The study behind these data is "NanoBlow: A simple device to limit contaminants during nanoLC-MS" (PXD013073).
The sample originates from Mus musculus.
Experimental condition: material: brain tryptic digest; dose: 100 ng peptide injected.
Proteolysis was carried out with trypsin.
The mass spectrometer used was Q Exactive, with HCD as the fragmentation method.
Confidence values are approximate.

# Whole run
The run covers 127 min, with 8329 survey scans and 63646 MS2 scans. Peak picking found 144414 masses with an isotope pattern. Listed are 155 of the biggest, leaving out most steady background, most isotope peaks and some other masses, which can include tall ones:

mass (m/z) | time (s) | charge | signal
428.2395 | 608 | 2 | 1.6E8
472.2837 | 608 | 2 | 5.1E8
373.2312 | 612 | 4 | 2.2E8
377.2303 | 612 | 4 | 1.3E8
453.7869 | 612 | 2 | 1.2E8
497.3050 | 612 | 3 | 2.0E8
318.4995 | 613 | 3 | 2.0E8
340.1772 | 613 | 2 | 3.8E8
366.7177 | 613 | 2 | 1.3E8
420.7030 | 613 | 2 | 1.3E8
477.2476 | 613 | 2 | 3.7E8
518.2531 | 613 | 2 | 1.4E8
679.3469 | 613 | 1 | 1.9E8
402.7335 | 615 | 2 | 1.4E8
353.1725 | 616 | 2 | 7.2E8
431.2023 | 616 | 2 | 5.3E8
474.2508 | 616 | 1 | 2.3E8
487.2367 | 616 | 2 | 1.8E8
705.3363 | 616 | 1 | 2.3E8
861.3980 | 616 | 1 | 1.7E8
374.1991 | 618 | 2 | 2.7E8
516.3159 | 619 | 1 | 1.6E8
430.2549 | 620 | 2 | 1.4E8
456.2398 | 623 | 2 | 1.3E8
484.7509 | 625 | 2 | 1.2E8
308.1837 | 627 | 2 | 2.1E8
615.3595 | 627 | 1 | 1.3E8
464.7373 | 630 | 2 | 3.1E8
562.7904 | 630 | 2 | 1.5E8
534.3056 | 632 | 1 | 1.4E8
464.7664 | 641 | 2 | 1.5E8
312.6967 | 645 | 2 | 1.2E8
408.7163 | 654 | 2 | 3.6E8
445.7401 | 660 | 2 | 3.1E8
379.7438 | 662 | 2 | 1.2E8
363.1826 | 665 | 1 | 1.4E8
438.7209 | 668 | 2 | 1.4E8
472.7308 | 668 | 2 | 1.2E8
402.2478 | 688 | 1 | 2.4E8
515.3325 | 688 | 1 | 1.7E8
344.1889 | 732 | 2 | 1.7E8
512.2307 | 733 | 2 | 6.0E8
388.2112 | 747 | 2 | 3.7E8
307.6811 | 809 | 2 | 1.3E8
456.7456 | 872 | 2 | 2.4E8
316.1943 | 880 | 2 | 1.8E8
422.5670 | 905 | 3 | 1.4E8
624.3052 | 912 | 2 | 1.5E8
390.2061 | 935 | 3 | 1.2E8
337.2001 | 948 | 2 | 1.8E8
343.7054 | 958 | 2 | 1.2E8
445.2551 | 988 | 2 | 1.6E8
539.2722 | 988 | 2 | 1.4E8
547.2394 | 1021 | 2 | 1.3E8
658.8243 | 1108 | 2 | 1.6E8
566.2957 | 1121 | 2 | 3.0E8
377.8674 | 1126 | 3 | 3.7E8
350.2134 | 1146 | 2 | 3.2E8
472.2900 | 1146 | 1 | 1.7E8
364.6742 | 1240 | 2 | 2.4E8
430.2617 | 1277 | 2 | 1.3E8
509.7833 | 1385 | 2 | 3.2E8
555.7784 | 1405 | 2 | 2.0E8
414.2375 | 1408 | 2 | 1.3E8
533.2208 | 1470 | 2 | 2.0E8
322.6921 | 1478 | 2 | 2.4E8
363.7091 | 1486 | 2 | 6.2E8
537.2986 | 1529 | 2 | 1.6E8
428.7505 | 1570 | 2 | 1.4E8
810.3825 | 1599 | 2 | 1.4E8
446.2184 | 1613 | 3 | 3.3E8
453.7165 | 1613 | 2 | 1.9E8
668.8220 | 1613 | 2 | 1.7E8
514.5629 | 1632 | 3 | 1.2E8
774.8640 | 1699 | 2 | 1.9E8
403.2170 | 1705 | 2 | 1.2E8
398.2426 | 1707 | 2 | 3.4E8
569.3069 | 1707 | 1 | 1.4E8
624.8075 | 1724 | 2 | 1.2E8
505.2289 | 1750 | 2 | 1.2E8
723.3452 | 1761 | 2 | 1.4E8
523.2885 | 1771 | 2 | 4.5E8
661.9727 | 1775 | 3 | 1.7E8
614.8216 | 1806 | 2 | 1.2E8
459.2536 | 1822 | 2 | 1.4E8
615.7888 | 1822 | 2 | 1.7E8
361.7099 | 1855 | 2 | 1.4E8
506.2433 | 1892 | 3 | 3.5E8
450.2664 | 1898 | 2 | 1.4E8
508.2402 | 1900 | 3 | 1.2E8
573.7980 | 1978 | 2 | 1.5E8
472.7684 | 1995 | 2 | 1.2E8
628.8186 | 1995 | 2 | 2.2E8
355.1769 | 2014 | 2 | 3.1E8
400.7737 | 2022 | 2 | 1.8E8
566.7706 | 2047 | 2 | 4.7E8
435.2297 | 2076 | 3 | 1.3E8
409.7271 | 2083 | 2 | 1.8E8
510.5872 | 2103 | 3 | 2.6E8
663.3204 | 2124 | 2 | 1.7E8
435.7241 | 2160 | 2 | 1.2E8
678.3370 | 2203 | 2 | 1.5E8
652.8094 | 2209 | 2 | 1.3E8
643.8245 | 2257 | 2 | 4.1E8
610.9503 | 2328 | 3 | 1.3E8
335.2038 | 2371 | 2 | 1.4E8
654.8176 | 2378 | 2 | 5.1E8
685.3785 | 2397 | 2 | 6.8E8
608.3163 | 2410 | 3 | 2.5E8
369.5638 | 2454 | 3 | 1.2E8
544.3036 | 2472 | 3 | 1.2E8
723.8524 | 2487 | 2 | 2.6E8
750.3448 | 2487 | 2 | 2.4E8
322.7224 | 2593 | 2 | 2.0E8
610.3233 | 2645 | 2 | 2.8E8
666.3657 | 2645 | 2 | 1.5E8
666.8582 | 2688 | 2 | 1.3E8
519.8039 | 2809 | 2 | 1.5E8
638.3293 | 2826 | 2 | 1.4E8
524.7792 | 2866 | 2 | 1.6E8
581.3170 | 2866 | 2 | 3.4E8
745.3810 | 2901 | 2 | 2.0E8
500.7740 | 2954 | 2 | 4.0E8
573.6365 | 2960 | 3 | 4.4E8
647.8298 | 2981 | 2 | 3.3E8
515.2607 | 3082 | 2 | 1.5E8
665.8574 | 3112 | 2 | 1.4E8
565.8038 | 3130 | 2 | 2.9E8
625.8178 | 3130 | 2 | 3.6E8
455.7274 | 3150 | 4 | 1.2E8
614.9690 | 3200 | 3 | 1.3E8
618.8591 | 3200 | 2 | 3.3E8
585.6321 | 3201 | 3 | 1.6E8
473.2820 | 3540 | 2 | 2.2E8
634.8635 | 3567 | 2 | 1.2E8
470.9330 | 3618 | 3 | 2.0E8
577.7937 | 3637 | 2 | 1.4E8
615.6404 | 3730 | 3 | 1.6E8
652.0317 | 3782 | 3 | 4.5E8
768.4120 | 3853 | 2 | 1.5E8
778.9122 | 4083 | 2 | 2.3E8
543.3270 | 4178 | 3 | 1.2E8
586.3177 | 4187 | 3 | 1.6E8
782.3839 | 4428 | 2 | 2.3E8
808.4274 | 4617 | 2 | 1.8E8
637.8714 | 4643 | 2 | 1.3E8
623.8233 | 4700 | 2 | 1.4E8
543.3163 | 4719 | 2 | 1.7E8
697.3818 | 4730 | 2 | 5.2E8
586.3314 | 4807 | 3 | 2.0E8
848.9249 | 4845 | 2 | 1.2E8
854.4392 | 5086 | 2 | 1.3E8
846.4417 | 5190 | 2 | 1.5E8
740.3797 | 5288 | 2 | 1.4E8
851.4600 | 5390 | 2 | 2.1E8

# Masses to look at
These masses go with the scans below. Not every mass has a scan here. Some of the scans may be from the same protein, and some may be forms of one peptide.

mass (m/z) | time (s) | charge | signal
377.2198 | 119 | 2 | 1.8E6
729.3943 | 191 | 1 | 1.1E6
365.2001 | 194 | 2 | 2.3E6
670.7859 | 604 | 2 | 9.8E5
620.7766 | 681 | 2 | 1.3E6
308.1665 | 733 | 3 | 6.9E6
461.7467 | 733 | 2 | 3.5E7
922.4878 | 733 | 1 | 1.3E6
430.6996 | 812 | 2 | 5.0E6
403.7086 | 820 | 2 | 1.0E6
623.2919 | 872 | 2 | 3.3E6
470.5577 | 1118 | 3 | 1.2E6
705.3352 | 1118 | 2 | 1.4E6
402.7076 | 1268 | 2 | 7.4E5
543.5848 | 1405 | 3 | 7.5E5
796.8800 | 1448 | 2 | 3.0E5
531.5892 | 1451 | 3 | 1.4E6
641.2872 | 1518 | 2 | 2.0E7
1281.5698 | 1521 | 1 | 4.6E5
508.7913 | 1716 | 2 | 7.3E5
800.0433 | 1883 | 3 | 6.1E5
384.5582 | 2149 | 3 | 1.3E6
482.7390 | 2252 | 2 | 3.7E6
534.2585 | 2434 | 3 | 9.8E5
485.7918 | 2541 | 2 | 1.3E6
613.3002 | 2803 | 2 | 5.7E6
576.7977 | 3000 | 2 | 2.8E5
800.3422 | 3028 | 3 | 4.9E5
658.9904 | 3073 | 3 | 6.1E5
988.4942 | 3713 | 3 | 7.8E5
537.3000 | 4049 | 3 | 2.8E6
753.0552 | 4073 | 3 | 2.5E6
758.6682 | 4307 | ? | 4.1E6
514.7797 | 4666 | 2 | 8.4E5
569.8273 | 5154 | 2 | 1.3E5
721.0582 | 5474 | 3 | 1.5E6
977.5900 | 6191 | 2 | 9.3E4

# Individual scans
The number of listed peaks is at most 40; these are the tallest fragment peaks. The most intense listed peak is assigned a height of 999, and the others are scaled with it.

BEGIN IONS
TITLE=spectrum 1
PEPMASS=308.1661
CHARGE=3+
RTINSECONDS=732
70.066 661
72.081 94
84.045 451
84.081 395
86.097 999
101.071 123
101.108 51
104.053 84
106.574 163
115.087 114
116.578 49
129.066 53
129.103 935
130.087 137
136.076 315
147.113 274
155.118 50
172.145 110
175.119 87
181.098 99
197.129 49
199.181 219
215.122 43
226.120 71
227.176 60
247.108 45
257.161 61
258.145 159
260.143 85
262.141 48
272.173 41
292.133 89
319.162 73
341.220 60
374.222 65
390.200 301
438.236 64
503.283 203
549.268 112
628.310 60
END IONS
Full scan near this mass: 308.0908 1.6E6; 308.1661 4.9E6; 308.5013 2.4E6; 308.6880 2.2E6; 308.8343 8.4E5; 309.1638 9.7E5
Best hit: KMPQYQK, probability 98%
Marked peaks:
129.103  y1-H2O
70.066  immonium P
84.045  immonium Q-NH3
84.081  immonium K-NH3
136.076  immonium Y
147.113  y1
258.145  y2-NH3
130.087  y1-NH3
101.071  immonium Q
549.268  y4-NH3
260.143  b2
104.053  immonium M
438.236  y3
257.161  y2-H2O
101.108  a1

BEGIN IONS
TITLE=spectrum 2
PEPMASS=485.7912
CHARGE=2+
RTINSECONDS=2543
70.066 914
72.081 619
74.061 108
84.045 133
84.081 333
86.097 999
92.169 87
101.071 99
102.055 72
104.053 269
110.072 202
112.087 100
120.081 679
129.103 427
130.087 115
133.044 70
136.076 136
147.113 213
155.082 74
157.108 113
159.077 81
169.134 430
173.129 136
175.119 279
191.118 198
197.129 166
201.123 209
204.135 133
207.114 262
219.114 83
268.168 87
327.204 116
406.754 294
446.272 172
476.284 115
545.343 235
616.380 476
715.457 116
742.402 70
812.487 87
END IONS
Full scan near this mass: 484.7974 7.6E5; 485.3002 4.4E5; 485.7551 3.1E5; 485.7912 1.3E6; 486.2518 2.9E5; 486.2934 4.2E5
Best hit: TGPVAVASLR, probability 99%
Marked peaks:
86.097  immonium L/I
70.066  immonium P
72.081  immonium V
616.380  y6
169.134  int PV-CO
406.754  y8++
175.119  y1
545.343  y5
201.123  int SL
446.272  y4
197.129  int PV
173.129  int SL-CO
157.108  y1-H2O
74.061  a1
112.087  immonium R-NH3
268.168  int PVA
159.077  b2
155.082  int GP

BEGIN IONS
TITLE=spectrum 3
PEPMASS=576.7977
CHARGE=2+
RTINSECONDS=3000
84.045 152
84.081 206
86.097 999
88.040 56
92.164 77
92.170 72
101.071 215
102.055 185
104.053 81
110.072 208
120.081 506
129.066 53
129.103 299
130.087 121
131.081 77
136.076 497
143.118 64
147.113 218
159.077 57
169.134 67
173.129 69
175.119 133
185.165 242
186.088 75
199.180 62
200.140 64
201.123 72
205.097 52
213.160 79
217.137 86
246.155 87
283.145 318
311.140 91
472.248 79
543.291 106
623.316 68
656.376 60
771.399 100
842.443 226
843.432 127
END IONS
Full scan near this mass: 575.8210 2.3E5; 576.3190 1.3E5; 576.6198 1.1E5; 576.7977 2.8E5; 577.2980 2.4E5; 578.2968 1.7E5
Best hit: FYADLAPEAR, probability 90%
Marked peaks:
86.097  immonium L/I
120.081  immonium F
136.076  immonium Y
283.145  a2
842.443  y8
102.055  immonium E
84.045  immonium E-H2O
175.119  y1
543.291  y5
771.399  y7
311.140  b2
246.155  y2
472.248  y4
656.376  y6
88.040  immonium D

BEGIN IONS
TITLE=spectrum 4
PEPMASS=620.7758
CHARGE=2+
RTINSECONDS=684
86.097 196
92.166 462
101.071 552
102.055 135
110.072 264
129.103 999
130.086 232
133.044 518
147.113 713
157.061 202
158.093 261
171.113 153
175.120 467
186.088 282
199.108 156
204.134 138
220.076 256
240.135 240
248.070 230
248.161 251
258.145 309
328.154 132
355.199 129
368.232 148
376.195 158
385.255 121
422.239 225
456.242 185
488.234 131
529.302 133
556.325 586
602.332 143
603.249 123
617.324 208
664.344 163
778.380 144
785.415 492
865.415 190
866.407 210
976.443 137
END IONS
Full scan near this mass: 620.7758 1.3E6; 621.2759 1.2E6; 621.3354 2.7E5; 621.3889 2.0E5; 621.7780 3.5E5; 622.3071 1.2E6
Best hit: C(cam)SQSNNQFQK, probability 99%
Marked peaks:
129.103  y1-H2O
147.113  y1
101.071  immonium Q
133.044  a1
258.145  y2-NH3
220.076  a2
130.086  y1-NH3
248.070  b2
422.239  y3
865.415  y7
664.344  y5
778.380  y6
976.443  y8-NH3
488.234  y8-H2O++

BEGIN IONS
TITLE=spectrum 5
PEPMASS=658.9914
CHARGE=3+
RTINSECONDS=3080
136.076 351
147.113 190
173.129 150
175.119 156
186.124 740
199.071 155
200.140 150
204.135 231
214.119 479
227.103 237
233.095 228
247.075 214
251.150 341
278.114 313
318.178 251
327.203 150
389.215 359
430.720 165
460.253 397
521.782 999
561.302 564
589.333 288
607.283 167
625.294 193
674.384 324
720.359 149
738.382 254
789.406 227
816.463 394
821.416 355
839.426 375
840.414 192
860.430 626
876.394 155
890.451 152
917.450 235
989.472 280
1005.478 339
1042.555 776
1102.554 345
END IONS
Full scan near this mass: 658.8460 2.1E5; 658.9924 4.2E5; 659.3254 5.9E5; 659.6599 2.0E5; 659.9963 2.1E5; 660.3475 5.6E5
Best hit: LHTTGDLTMDTDLTAANGK, probability 99%
Marked peaks:
186.124  y2-H2O
561.302  y6
460.253  y5
839.426  b8
389.215  y4
821.416  b8-H2O
251.150  b2
1005.478  y10
674.384  y7
738.382  b7
318.178  y3
204.135  y2
789.406  y8
625.294  b6
147.113  y1
607.283  b6-H2O
890.451  y9
720.359  b7-H2O
Probably co-isolated: NVIEPMASEGLR (2+), giving y1 175.119, b2 214.119, b3 327.203, y8 860.430, y9 989.472, y10 1102.554

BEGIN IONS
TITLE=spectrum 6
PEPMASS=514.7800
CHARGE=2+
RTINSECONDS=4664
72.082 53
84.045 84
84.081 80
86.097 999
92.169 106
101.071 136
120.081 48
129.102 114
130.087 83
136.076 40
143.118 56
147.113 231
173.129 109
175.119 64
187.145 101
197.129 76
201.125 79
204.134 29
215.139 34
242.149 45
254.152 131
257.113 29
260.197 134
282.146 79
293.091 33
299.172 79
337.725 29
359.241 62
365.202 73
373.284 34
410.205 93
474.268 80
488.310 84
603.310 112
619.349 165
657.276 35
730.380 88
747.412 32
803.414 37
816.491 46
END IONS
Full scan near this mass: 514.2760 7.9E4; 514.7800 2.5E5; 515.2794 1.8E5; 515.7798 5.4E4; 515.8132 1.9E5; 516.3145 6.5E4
Best hit: (pyro)-QGLQMDILK, probability 99%
Marked peaks:
86.097  immonium L/I
147.113  y1
619.349  y5
101.071  immonium Q
260.197  y2
254.152  a3
129.102  y1-H2O
410.205  b4
730.380  y6-NH3
488.310  y4
84.045  a1
130.087  y1-NH3
84.081  immonium K-NH3
299.172  int GLQ
282.146  b3
365.202  y6-H2O++
242.149  int LQ
373.284  y3
747.412  y6

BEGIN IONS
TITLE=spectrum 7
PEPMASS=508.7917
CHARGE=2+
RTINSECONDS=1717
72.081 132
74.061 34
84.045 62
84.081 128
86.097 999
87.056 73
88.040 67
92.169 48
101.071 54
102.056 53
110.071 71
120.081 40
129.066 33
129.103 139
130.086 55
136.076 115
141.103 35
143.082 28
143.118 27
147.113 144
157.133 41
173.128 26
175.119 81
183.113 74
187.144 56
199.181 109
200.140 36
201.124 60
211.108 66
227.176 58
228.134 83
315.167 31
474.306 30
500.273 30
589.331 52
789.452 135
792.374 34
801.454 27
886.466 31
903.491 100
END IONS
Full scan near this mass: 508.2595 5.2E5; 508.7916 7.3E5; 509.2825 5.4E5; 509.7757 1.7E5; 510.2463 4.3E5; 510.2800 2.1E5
Best hit: INSLNQSIK, probability 99%
Marked peaks:
86.097  immonium L/I
147.113  y1
129.103  y1-H2O
789.452  y7
84.081  immonium K-NH3
903.491  y8
228.134  b2
183.113  int SL-H2O
87.056  immonium N
211.108  b2-NH3
84.045  immonium Q-NH3
201.124  int SL
130.086  y1-NH3
101.071  immonium Q
589.331  y5
200.140  a2
886.466  y8-NH3
315.167  b3
500.273  prec-NH3++
173.128  int SL-CO

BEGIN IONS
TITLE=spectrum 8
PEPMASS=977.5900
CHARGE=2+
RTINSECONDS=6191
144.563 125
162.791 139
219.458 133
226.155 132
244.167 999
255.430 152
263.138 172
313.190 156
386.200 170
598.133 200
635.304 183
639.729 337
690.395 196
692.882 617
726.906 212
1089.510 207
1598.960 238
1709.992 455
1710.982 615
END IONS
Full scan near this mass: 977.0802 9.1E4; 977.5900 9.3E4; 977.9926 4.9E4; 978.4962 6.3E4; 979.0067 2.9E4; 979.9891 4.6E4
Best hit: none found

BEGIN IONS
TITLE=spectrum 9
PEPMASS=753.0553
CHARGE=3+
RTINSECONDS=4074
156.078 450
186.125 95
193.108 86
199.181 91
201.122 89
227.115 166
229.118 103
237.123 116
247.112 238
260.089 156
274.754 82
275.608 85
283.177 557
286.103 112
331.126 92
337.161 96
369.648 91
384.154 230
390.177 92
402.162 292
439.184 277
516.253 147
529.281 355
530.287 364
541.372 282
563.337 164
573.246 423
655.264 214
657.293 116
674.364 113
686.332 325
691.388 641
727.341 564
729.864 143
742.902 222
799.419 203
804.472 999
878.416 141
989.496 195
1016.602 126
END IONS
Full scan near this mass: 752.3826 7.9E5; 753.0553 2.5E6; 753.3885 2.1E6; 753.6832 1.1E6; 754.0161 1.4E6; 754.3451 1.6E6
Best hit: LIQHAQIPPEDSEIITNMAH, probability 90%
Marked peaks:
804.472  b7
691.388  b6
727.341  y13++
156.078  y1
573.246  y5
686.332  y6
439.184  int PPED
655.264  int PPEDSE
799.419  y7
227.115  y2
563.337  b5
729.864  b13++
674.364  b6-NH3
337.161  int QHA
199.181  a2

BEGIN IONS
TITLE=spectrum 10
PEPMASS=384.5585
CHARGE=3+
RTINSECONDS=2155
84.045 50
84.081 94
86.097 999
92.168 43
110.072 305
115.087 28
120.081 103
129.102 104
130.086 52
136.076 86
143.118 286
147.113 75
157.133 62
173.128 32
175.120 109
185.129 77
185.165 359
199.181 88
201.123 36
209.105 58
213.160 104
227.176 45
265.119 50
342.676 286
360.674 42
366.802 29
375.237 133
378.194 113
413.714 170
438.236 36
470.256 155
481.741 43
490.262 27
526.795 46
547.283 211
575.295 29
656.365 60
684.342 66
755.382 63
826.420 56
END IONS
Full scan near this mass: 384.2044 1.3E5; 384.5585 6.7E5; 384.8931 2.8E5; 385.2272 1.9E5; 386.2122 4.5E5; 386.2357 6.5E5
Best hit: VLIAAHGN(deam)SLR, probability 99%
Marked peaks:
86.097  immonium L/I
185.165  a2
110.072  immonium H
342.676  y6++
547.283  y5
413.714  y8++
470.256  y9++
375.237  y3
378.194  y7++
175.120  y1
213.160  b2
199.181  int LI-CO
185.129  int IA
684.342  y6
755.382  y7
157.133  int IA-CO
209.105  int AH
826.420  y8
526.795  y10++
227.176  int LI
201.123  int SL
173.128  int SL-CO
490.262  y4

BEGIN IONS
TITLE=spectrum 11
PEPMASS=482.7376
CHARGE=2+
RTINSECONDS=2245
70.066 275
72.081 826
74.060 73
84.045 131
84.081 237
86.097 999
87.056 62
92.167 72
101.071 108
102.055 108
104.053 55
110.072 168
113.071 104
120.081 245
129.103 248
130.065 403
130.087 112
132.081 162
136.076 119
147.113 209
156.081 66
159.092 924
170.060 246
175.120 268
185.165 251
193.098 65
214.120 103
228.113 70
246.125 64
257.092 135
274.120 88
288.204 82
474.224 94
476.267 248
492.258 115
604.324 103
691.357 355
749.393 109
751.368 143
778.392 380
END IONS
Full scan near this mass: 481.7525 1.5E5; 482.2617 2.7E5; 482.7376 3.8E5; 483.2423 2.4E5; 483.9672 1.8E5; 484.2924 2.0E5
Best hit: WSSQGMLR, probability 99%
Marked peaks:
86.097  immonium L/I
159.092  immonium W
778.392  y7
691.357  y6
175.120  y1
476.267  y4
84.045  immonium Q-NH3
101.071  immonium Q
604.324  y5
474.224  prec-NH3++
274.120  b2
288.204  y2
246.125  a2
104.053  immonium M

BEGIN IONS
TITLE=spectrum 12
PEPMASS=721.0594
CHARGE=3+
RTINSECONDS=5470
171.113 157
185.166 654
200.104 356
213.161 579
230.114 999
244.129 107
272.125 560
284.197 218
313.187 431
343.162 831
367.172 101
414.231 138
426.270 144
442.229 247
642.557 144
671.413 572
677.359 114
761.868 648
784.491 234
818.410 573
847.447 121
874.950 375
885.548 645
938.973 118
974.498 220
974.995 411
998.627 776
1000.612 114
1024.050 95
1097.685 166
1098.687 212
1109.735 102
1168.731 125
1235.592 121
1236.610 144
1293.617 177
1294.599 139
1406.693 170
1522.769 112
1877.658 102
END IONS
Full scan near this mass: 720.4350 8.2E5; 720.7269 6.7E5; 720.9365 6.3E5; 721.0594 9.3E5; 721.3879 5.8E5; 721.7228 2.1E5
Best hit: IVQALNANVWSNVVM(ox)KSDR with an M+1 precursor, probability 25%
Marked peaks:
185.166  a2
213.161  b2
818.410  y14++
974.995  y17++ 13C
874.950  y15++
974.498  y17++

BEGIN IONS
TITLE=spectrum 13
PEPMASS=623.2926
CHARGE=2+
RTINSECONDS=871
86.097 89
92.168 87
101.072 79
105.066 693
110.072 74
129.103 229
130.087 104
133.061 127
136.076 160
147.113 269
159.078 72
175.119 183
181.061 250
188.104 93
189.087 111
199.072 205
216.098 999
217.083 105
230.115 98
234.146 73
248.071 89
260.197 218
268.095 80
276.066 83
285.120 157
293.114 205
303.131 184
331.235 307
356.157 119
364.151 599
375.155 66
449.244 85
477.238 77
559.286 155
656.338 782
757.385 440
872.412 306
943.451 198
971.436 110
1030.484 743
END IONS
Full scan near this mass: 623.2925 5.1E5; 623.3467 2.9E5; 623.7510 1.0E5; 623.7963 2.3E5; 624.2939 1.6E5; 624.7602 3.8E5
Best hit: SQSADTPGPTER, probability 99%
Marked peaks:
216.098  b2
656.338  y6
1030.484  y10
757.385  y7
872.412  y8
199.072  b2-NH3
943.451  y9
303.131  b3
175.119  y1
285.120  b3-H2O
559.286  y5
356.157  b4-H2O
189.087  int DT-CO
217.083  int DT
188.104  a2
101.072  immonium Q
159.078  int SA
375.155  int SADT

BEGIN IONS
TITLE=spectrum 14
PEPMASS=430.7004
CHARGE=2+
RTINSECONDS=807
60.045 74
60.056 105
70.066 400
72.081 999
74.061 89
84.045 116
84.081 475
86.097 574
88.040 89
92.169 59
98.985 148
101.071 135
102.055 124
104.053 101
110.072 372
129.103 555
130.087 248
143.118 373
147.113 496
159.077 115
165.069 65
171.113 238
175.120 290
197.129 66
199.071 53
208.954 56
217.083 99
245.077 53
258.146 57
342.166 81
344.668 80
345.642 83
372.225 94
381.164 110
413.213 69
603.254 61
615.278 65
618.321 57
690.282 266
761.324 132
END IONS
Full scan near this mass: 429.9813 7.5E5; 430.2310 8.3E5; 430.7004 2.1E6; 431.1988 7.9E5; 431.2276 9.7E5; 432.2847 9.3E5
Best hit: VASC(cam)MHR, probability 85%
Marked peaks:
72.081  immonium V
143.118  a2
110.072  immonium H
175.120  y1
690.282  y5
171.113  b2
761.324  y6
381.164  y6++
104.053  immonium M
345.642  y5++
60.045  immonium S
603.254  y4
258.146  b3

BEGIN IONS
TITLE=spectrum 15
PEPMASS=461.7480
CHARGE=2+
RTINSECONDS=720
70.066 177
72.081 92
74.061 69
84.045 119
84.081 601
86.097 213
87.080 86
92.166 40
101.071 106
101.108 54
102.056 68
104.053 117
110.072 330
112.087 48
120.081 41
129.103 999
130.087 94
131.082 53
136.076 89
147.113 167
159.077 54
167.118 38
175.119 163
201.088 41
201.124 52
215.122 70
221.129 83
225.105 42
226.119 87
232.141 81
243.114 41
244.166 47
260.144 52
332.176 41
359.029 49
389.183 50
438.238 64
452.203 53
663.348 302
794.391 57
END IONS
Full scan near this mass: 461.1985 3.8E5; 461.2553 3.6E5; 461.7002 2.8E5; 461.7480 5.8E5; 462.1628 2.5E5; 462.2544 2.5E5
The same neutral mass as scan 1, in a different charge state and at about the same time. Recurring here: scan 1's b2, y1 and y3.
Best hit: KMPQYQK, probability 95%
Marked peaks:
129.103  y1-H2O
84.081  immonium K-NH3
663.348  y5
70.066  immonium P
147.113  y1
84.045  immonium Q-NH3
104.053  immonium M
101.071  immonium Q
130.087  y1-NH3
136.076  immonium Y
438.238  y3
794.391  y6
101.108  a1
260.144  b2
389.183  y6-NH3++
332.176  y5++
243.114  b2-NH3

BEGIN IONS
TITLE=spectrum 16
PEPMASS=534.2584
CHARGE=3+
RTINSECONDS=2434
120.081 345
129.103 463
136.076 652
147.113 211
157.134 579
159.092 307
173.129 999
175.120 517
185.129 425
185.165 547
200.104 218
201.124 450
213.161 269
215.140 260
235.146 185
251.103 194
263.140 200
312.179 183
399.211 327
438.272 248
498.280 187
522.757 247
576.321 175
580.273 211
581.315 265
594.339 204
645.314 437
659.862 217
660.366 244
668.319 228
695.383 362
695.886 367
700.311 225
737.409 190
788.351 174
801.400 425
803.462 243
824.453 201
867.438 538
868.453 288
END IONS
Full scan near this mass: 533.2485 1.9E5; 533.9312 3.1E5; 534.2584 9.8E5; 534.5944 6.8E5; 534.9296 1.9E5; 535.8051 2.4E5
Best hit: LAQEN(deam)GWGVM(ox)VSHR, probability 98%
Marked peaks:
157.134  a2
175.120  y1
645.314  y5
801.400  y7
185.129  b2
399.211  y3
159.092  immonium W
581.315  y5-CH4SO
522.757  y9++
700.311  y12-NH3++
580.273  y10++
737.409  y7-CH4SO
498.280  y4
312.179  y2

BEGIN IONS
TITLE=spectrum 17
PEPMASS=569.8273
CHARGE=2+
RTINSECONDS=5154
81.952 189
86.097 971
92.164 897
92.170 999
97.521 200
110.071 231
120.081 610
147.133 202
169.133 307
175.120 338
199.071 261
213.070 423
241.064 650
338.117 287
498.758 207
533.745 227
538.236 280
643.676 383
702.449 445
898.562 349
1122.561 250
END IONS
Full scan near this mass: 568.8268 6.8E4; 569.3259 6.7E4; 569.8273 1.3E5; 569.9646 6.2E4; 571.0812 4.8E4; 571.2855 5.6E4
Best hit: C(pyrocam)PPVTTVLIR, probability 65%
Marked peaks:
86.097  immonium L/I
241.064  b2
702.449  y6
213.070  a2
898.562  y8
175.120  y1
338.117  b3
538.236  b5

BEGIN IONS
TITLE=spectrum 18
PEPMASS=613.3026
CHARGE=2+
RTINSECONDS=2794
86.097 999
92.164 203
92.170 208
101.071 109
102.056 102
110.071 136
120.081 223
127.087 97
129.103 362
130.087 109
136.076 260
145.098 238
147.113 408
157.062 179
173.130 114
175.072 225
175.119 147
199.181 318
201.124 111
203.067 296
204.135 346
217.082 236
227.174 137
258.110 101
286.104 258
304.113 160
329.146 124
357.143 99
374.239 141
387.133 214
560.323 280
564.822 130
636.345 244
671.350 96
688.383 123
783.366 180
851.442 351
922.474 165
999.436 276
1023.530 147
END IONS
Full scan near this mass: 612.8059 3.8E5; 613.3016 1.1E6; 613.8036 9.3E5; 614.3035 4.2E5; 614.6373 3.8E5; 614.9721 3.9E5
Best hit: SDTAYQWNLK, probability 99%
Marked peaks:
86.097  immonium L/I
147.113  y1
129.103  y1-H2O
851.442  y6
203.067  b2
560.323  y4
136.076  immonium Y
286.104  b3-H2O
217.082  int DT
175.072  a2
922.474  y7
304.113  b3
1023.530  y8
374.239  y3
688.383  y5
101.071  immonium Q
130.087  y1-NH3
357.143  b4-H2O
671.350  y5-NH3

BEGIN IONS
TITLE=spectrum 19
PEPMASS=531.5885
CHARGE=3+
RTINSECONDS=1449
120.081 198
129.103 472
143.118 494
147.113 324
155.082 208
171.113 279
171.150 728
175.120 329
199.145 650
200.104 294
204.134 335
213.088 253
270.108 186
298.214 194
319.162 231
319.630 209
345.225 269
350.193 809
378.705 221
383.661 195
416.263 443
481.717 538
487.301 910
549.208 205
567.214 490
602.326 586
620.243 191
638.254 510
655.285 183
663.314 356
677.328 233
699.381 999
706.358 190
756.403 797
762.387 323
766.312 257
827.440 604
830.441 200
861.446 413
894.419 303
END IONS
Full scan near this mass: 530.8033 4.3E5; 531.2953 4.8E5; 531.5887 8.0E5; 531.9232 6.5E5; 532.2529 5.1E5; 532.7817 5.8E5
Best hit: EHGNEAQAGPDAALGR, probability 99%
Marked peaks:
699.381  y7
487.301  y5
350.193  y7++
756.403  y8
827.440  y9
602.326  y6
638.254  b6
143.118  int LG-CO
567.214  b5
416.263  y4
175.120  y1
200.104  int AQ
171.113  int LG
345.225  y3
766.312  b7
213.088  int PD
378.705  y8++
319.630  b6++
155.082  int GP
549.208  b5-H2O
383.661  b7++
620.243  b6-H2O
270.108  int GPD

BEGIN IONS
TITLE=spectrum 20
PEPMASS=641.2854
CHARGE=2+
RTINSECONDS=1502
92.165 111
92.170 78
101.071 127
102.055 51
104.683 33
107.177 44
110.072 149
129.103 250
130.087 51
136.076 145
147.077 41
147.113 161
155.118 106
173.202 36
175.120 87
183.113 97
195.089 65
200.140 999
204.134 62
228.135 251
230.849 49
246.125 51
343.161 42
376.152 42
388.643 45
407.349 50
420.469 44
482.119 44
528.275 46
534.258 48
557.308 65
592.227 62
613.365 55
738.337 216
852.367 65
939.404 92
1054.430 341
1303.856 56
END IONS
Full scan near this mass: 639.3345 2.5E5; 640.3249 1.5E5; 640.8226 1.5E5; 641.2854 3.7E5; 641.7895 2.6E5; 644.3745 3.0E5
Best hit: NIDSNPYDTDK, probability 99%
Marked peaks:
200.140  a2
1054.430  y9
228.135  b2
129.103  y1-H2O
738.337  y6
147.113  y1
136.076  immonium Y
939.404  y8
852.367  y7
592.227  int PYDTD
130.087  y1-NH3
376.152  int PYD
343.161  b3

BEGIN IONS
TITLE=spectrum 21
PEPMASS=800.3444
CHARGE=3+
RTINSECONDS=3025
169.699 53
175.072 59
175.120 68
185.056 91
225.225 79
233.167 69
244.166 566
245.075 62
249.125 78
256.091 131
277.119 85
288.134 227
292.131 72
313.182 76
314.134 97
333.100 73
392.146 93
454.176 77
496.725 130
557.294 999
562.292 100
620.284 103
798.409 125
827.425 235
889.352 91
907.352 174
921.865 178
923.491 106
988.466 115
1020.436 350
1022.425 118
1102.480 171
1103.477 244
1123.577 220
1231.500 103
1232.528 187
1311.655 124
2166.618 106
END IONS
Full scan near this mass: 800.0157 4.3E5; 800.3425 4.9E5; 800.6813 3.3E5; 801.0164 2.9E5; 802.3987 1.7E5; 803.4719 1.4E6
Best hit: DSAQKDDM(ox)IFEDC(cam)GNVPSEPK with an M+1 precursor, probability 25%; DSAQKDDM(ox)IFEDC(cam)GN(deam)VPSEPK, probability 20%
Marked peaks under the best match:
557.294  y5
244.166  y2
1020.436  b9
1103.477  y10 13C
827.425  y8
907.352  b8
1102.480  y10
256.091  b3-H2O
314.134  int PSE
392.146  int FED
185.056  b2-H2O
889.352  b8-H2O
277.119  int FE
249.125  int FE-CO
454.176  b8++
245.075  int ED
175.072  a2

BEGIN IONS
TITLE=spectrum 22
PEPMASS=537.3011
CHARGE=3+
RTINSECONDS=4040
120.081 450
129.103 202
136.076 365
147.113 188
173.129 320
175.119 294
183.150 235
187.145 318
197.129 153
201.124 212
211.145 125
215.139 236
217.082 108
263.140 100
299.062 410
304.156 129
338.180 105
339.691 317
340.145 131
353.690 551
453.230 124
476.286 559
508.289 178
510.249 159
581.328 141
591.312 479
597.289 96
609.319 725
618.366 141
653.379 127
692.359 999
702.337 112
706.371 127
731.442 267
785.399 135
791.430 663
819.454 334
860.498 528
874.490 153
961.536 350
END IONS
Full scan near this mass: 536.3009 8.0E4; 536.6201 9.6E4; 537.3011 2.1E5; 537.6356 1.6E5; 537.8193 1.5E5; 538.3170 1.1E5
Best hit: MAHLGVPIVTDSTLR, probability 99%
Marked peaks:
692.359  y6
609.319  b6
791.430  y7
476.286  y4
353.690  b7++
591.312  y5
819.454  b8
173.129  int VT-CO
187.145  int TL-CO
175.119  y1
215.139  int TL
183.150  int PI-CO
201.124  int VT
510.249  b5
197.129  int VP
581.328  a6
340.145  b3
706.371  b7
211.145  int PI
453.230  b4
217.082  int TD

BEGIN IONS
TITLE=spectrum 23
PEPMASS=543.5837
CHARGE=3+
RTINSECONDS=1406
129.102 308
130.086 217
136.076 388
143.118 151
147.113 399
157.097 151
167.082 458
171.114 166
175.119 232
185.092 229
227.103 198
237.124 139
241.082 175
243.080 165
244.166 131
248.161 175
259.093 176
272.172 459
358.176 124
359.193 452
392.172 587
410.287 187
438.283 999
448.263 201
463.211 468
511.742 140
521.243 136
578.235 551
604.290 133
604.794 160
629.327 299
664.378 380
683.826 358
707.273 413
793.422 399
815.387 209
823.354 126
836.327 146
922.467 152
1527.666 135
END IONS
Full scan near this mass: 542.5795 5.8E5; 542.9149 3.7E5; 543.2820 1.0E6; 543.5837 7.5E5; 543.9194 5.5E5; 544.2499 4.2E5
Best hit: RPLAPEEEEDAGC(cam)R, probability 99%
Marked peaks:
438.283  b4
392.172  y3
578.235  y5
463.211  y4
707.273  y6
793.422  b7
664.378  b6
175.119  y1
410.287  a4
922.467  b8
836.327  y7

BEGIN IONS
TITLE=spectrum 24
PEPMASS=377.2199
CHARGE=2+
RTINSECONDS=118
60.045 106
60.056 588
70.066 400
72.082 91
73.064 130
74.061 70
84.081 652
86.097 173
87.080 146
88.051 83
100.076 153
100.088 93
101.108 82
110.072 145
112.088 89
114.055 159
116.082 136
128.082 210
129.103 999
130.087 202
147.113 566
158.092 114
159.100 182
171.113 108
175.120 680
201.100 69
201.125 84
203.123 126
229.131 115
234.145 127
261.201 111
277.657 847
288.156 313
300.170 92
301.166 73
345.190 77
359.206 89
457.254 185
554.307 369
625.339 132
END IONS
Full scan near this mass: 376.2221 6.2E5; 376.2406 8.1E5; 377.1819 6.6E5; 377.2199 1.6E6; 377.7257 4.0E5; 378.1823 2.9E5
Best hit: KAPPQGR, probability 90%
Marked peaks:
277.657  y5++
175.120  y1
84.081  immonium K-NH3
70.066  immonium P
554.307  y5
457.254  y4
625.339  y6
229.131  y4++
158.092  y1-NH3
112.088  immonium R-NH3
101.108  a1

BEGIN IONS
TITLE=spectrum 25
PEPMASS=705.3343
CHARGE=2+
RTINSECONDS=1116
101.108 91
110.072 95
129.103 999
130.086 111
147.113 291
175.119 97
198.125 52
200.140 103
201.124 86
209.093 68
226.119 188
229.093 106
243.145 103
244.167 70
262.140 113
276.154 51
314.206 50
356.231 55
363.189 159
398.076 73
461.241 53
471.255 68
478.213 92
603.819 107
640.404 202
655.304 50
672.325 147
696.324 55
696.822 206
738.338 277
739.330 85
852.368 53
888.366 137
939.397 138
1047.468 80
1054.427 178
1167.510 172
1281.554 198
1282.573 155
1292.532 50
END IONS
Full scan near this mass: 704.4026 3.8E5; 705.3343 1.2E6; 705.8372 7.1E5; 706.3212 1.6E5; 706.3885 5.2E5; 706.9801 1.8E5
Relative to scan 20, this peptide measures about 128.10 Da heavier. Shared peaks include scan 20's y1, y6, y7, y8 and y9. Moved by the same mass: that scan's b2 to 356.231 (b3 here), b3 to 471.255 (b4 here).
Best hit: KNIDSNPYDTDK, probability 99%
Marked peaks:
129.103  y1-H2O
147.113  y1
738.338  y6
696.822  prec-NH3++
1281.554  y11
226.119  b2-NH3
1054.427  y9
1167.510  y10
363.189  y3
672.325  b6
939.397  y8
262.140  y2
130.086  y1-NH3
243.145  b2
478.213  y4
101.108  a1
1047.468  b9
471.255  b4
696.324  prec-H2O++
356.231  b3
852.368  y7
655.304  b6-NH3

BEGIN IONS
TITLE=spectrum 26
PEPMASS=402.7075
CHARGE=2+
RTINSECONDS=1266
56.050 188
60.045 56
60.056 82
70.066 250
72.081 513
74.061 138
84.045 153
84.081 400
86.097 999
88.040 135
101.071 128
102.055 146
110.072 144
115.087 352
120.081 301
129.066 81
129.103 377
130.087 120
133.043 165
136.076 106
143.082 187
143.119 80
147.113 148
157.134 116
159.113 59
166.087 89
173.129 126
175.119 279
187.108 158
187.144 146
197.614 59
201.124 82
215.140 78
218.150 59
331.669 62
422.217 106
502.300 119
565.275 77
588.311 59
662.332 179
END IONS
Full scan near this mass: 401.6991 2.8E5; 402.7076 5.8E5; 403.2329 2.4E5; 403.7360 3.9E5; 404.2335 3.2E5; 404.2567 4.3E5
Best hit: AAC(cam)DLVR, probability 85%
Marked peaks:
86.097  immonium L/I
72.081  immonium V
115.087  a2
175.119  y1
143.082  b2
662.332  y5
133.043  immonium C(cam)
88.040  immonium D
502.300  y4
331.669  y5++

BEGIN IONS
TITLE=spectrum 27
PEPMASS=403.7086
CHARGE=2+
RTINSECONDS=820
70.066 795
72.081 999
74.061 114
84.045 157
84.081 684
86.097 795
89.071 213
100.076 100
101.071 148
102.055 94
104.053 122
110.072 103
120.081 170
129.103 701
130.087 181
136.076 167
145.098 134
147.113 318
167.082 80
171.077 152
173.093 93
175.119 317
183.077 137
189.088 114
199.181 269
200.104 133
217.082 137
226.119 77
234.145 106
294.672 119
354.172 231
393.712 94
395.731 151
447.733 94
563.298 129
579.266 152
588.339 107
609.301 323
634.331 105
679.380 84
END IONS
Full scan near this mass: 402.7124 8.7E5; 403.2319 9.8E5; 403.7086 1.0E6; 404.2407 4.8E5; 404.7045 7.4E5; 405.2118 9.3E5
Best hit: VPNAYDK, probability 55%
Marked peaks:
72.081  immonium V
70.066  immonium P
129.103  y1-H2O
84.081  immonium K-NH3
147.113  y1
354.172  y6++
130.087  y1-NH3
136.076  immonium Y

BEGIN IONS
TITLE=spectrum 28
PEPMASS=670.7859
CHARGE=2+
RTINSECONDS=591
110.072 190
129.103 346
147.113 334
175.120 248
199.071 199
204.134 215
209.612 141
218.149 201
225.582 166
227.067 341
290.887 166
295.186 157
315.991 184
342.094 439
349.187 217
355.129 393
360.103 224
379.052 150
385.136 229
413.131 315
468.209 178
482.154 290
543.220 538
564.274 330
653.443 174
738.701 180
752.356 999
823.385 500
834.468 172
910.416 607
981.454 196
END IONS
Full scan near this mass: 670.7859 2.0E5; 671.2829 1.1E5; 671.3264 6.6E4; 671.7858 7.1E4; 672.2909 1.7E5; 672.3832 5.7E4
Best hit: EDDASASTSQSSR, probability 99%
Marked peaks:
752.356  y7
910.416  y9
823.385  y8
342.094  b3-H2O
227.067  b2-H2O
564.274  y5
413.131  b4-H2O
175.120  y1
360.103  b3
349.187  y3
981.454  y10

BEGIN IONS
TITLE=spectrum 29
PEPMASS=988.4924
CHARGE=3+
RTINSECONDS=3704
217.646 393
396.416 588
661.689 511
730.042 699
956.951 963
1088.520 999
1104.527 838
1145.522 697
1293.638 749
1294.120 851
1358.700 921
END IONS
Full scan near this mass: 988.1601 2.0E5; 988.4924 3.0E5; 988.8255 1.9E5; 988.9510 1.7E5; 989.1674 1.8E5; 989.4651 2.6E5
Best hit: KTFPTVNPSTGEVIC(cam)Q(deam)VAEGNKEDVDK, probability 50%; KTFPTVNPSTGEVIC(cam)QVAEGNKEDVDK with an M+1 precursor, probability 5%
Marked peaks under the best match:
1088.520  y20++
1358.700  b13
1294.120  y24++
1104.527  y10
1293.638  b24-NH3++
1145.522  y21++

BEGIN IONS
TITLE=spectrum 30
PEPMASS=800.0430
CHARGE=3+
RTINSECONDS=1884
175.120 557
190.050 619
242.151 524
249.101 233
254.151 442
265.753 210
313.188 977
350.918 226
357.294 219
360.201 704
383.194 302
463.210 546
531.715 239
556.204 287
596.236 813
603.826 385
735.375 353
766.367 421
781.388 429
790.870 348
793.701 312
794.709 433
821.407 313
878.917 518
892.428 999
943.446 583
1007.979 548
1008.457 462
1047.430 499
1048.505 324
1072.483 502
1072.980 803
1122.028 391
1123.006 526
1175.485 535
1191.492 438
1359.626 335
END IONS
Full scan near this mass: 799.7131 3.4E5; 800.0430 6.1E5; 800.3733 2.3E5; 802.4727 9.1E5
Best hit: GPVEEEKRPLAPEEEEDAGC(cam)R with an M+1 precursor, probability 90%
Marked peaks:
596.236  y10++
1072.980  y18++ 13C
943.446  y16++
175.120  y1
1007.979  y17++
463.210  y4
878.917  y15++
1072.483  y18++
254.151  b3
781.388  b14++
1122.028  y19++
603.826  b11++
793.701  prec-H2O+++
383.194  b4

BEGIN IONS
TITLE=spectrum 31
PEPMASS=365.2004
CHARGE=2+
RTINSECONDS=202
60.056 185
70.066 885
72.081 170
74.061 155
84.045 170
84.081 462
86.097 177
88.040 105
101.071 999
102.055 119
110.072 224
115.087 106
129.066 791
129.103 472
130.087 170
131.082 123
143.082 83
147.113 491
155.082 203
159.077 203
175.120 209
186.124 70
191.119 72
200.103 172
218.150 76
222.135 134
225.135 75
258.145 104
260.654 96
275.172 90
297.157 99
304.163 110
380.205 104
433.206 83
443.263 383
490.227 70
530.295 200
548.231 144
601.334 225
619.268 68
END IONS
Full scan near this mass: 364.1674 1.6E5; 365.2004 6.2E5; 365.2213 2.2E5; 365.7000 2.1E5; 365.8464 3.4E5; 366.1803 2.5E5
Best hit: GAASPAQK, probability 98%
Marked peaks:
101.071  a2
70.066  immonium P
129.066  b2
147.113  y1
129.103  y1-H2O
84.081  immonium K-NH3
443.263  y4
601.334  y6
159.077  int AS
530.295  y5
200.103  b3
84.045  immonium Q-NH3
130.087  y1-NH3
222.135  y4++
131.082  int AS-CO
115.087  int AA-CO
258.145  y2-NH3
297.157  int PAQ
275.172  y2
143.082  int AA
Probably co-isolated: KHGGPADEER (3+), giving y1 175.120, y2 304.163, b4 380.205, y3 433.206, y4 548.231, y5 619.268

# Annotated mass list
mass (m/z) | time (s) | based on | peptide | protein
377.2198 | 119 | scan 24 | KAPPQGR | Nsf
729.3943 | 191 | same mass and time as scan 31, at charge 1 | GAASPAQK | Mapt
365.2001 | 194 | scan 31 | GAASPAQK | Mapt
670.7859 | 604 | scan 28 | EDDASASTSQSSR | Eif4b
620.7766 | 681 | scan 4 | C(cam)SQSNNQFQK | Abr
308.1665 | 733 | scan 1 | KMPQYQK | Stxbp1 (or a close relative)
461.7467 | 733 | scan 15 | KMPQYQK | Stxbp1 (or a close relative)
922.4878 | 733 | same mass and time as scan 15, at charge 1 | KMPQYQK | Stxbp1 (or a close relative)
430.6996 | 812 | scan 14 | VASC(cam)MHR | Camk2a
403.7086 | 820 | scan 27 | VPNAYDK (uncertain) | Crk, if the peptide is right
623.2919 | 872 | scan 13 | SQSADTPGPTER | Homer3
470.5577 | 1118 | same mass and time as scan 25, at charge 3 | KNIDSNPYDTDK | Nsf
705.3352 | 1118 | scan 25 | KNIDSNPYDTDK | Nsf
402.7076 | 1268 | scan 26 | AAC(cam)DLVR | Cse1l
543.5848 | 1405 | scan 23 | RPLAPEEEEDAGC(cam)R | Fam131b
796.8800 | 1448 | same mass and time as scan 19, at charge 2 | EHGNEAQAGPDAALGR | a variant or close relative of Bpnt1
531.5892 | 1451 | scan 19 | EHGNEAQAGPDAALGR | a variant or close relative of Bpnt1
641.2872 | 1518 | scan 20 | NIDSNPYDTDK | Nsf
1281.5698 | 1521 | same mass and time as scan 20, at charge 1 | NIDSNPYDTDK | Nsf
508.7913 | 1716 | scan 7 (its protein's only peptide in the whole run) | INSLNQSIK | Armc10 (rests on one peptide)
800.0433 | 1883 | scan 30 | GPVEEEKRPLAPEEEEDAGC(cam)R with an M+1 precursor | Fam131b
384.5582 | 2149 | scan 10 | VLIAAHGN(deam)SLR | Pgam1 (or a close relative)
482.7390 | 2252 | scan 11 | WSSQGMLR | Hspa12a (or a close relative)
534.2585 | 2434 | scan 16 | LAQEN(deam)GWGVM(ox)VSHR | Eno2
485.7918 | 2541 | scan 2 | TGPVAVASLR | RIKEN cDNA D430041D05 gene (A0A2R8VKG2)
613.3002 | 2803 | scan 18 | SDTAYQWNLK | Omg
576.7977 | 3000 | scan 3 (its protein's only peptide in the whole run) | FYADLAPEAR | Uap1l1 (rests on one peptide)
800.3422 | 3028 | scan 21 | DSAQKDDM(ox)IFEDC(cam)GNVPSEPK with an M+1 precursor (only a guess) | Atp1b1, if the peptide is right
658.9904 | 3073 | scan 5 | LHTTGDLTMDTDLTAANGK | Hspa12a
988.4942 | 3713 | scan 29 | KTFPTVNPSTGEVIC(cam)Q(deam)VAEGNKEDVDK (only a guess) | Aldh2, if the peptide is right
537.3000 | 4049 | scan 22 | MAHLGVPIVTDSTLR | Stxbp1
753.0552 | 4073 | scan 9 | LIQHAQIPPEDSEIITNMAH | Stxbp1
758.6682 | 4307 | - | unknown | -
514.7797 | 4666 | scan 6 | (pyro)-QGLQMDILK | Slc32a1
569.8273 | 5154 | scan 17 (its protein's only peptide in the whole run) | C(pyrocam)PPVTTVLIR (uncertain) | Apba1, if the peptide is right (rests on one peptide)
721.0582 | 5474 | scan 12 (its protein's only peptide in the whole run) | IVQALNANVWSNVVM(ox)KSDR with an M+1 precursor (only a guess) | Aagab, if the peptide is right (rests on one peptide)
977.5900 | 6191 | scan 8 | unknown | -

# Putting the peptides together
- Scans 1, 9, 15 and 22: 3 peptides of Syntaxin-binding protein 1 (Stxbp1, O08599). These scans cover residues 333-339 and 426-457 of its 594 residues. 1 of the peptides could also come from a close relative.
- Scans 5 and 11: 2 peptides of Heat shock 70 kDa protein 12A (Hspa12a, Q8K0U4). These scans cover residues 143-161 and 435-442 of its 675 residues. 1 of the peptides could also come from a close relative.
- Scans 20, 24 and 25: 3 peptides of Vesicle-fusing ATPase (Nsf, P46460). These scans cover residues 105-116 and 632-638 of its 744 residues.
- Scans 23 and 30: 2 peptides of Protein FAM131B (Fam131b, Q3TY60). These scans cover residues 271-291 of its 332 residues.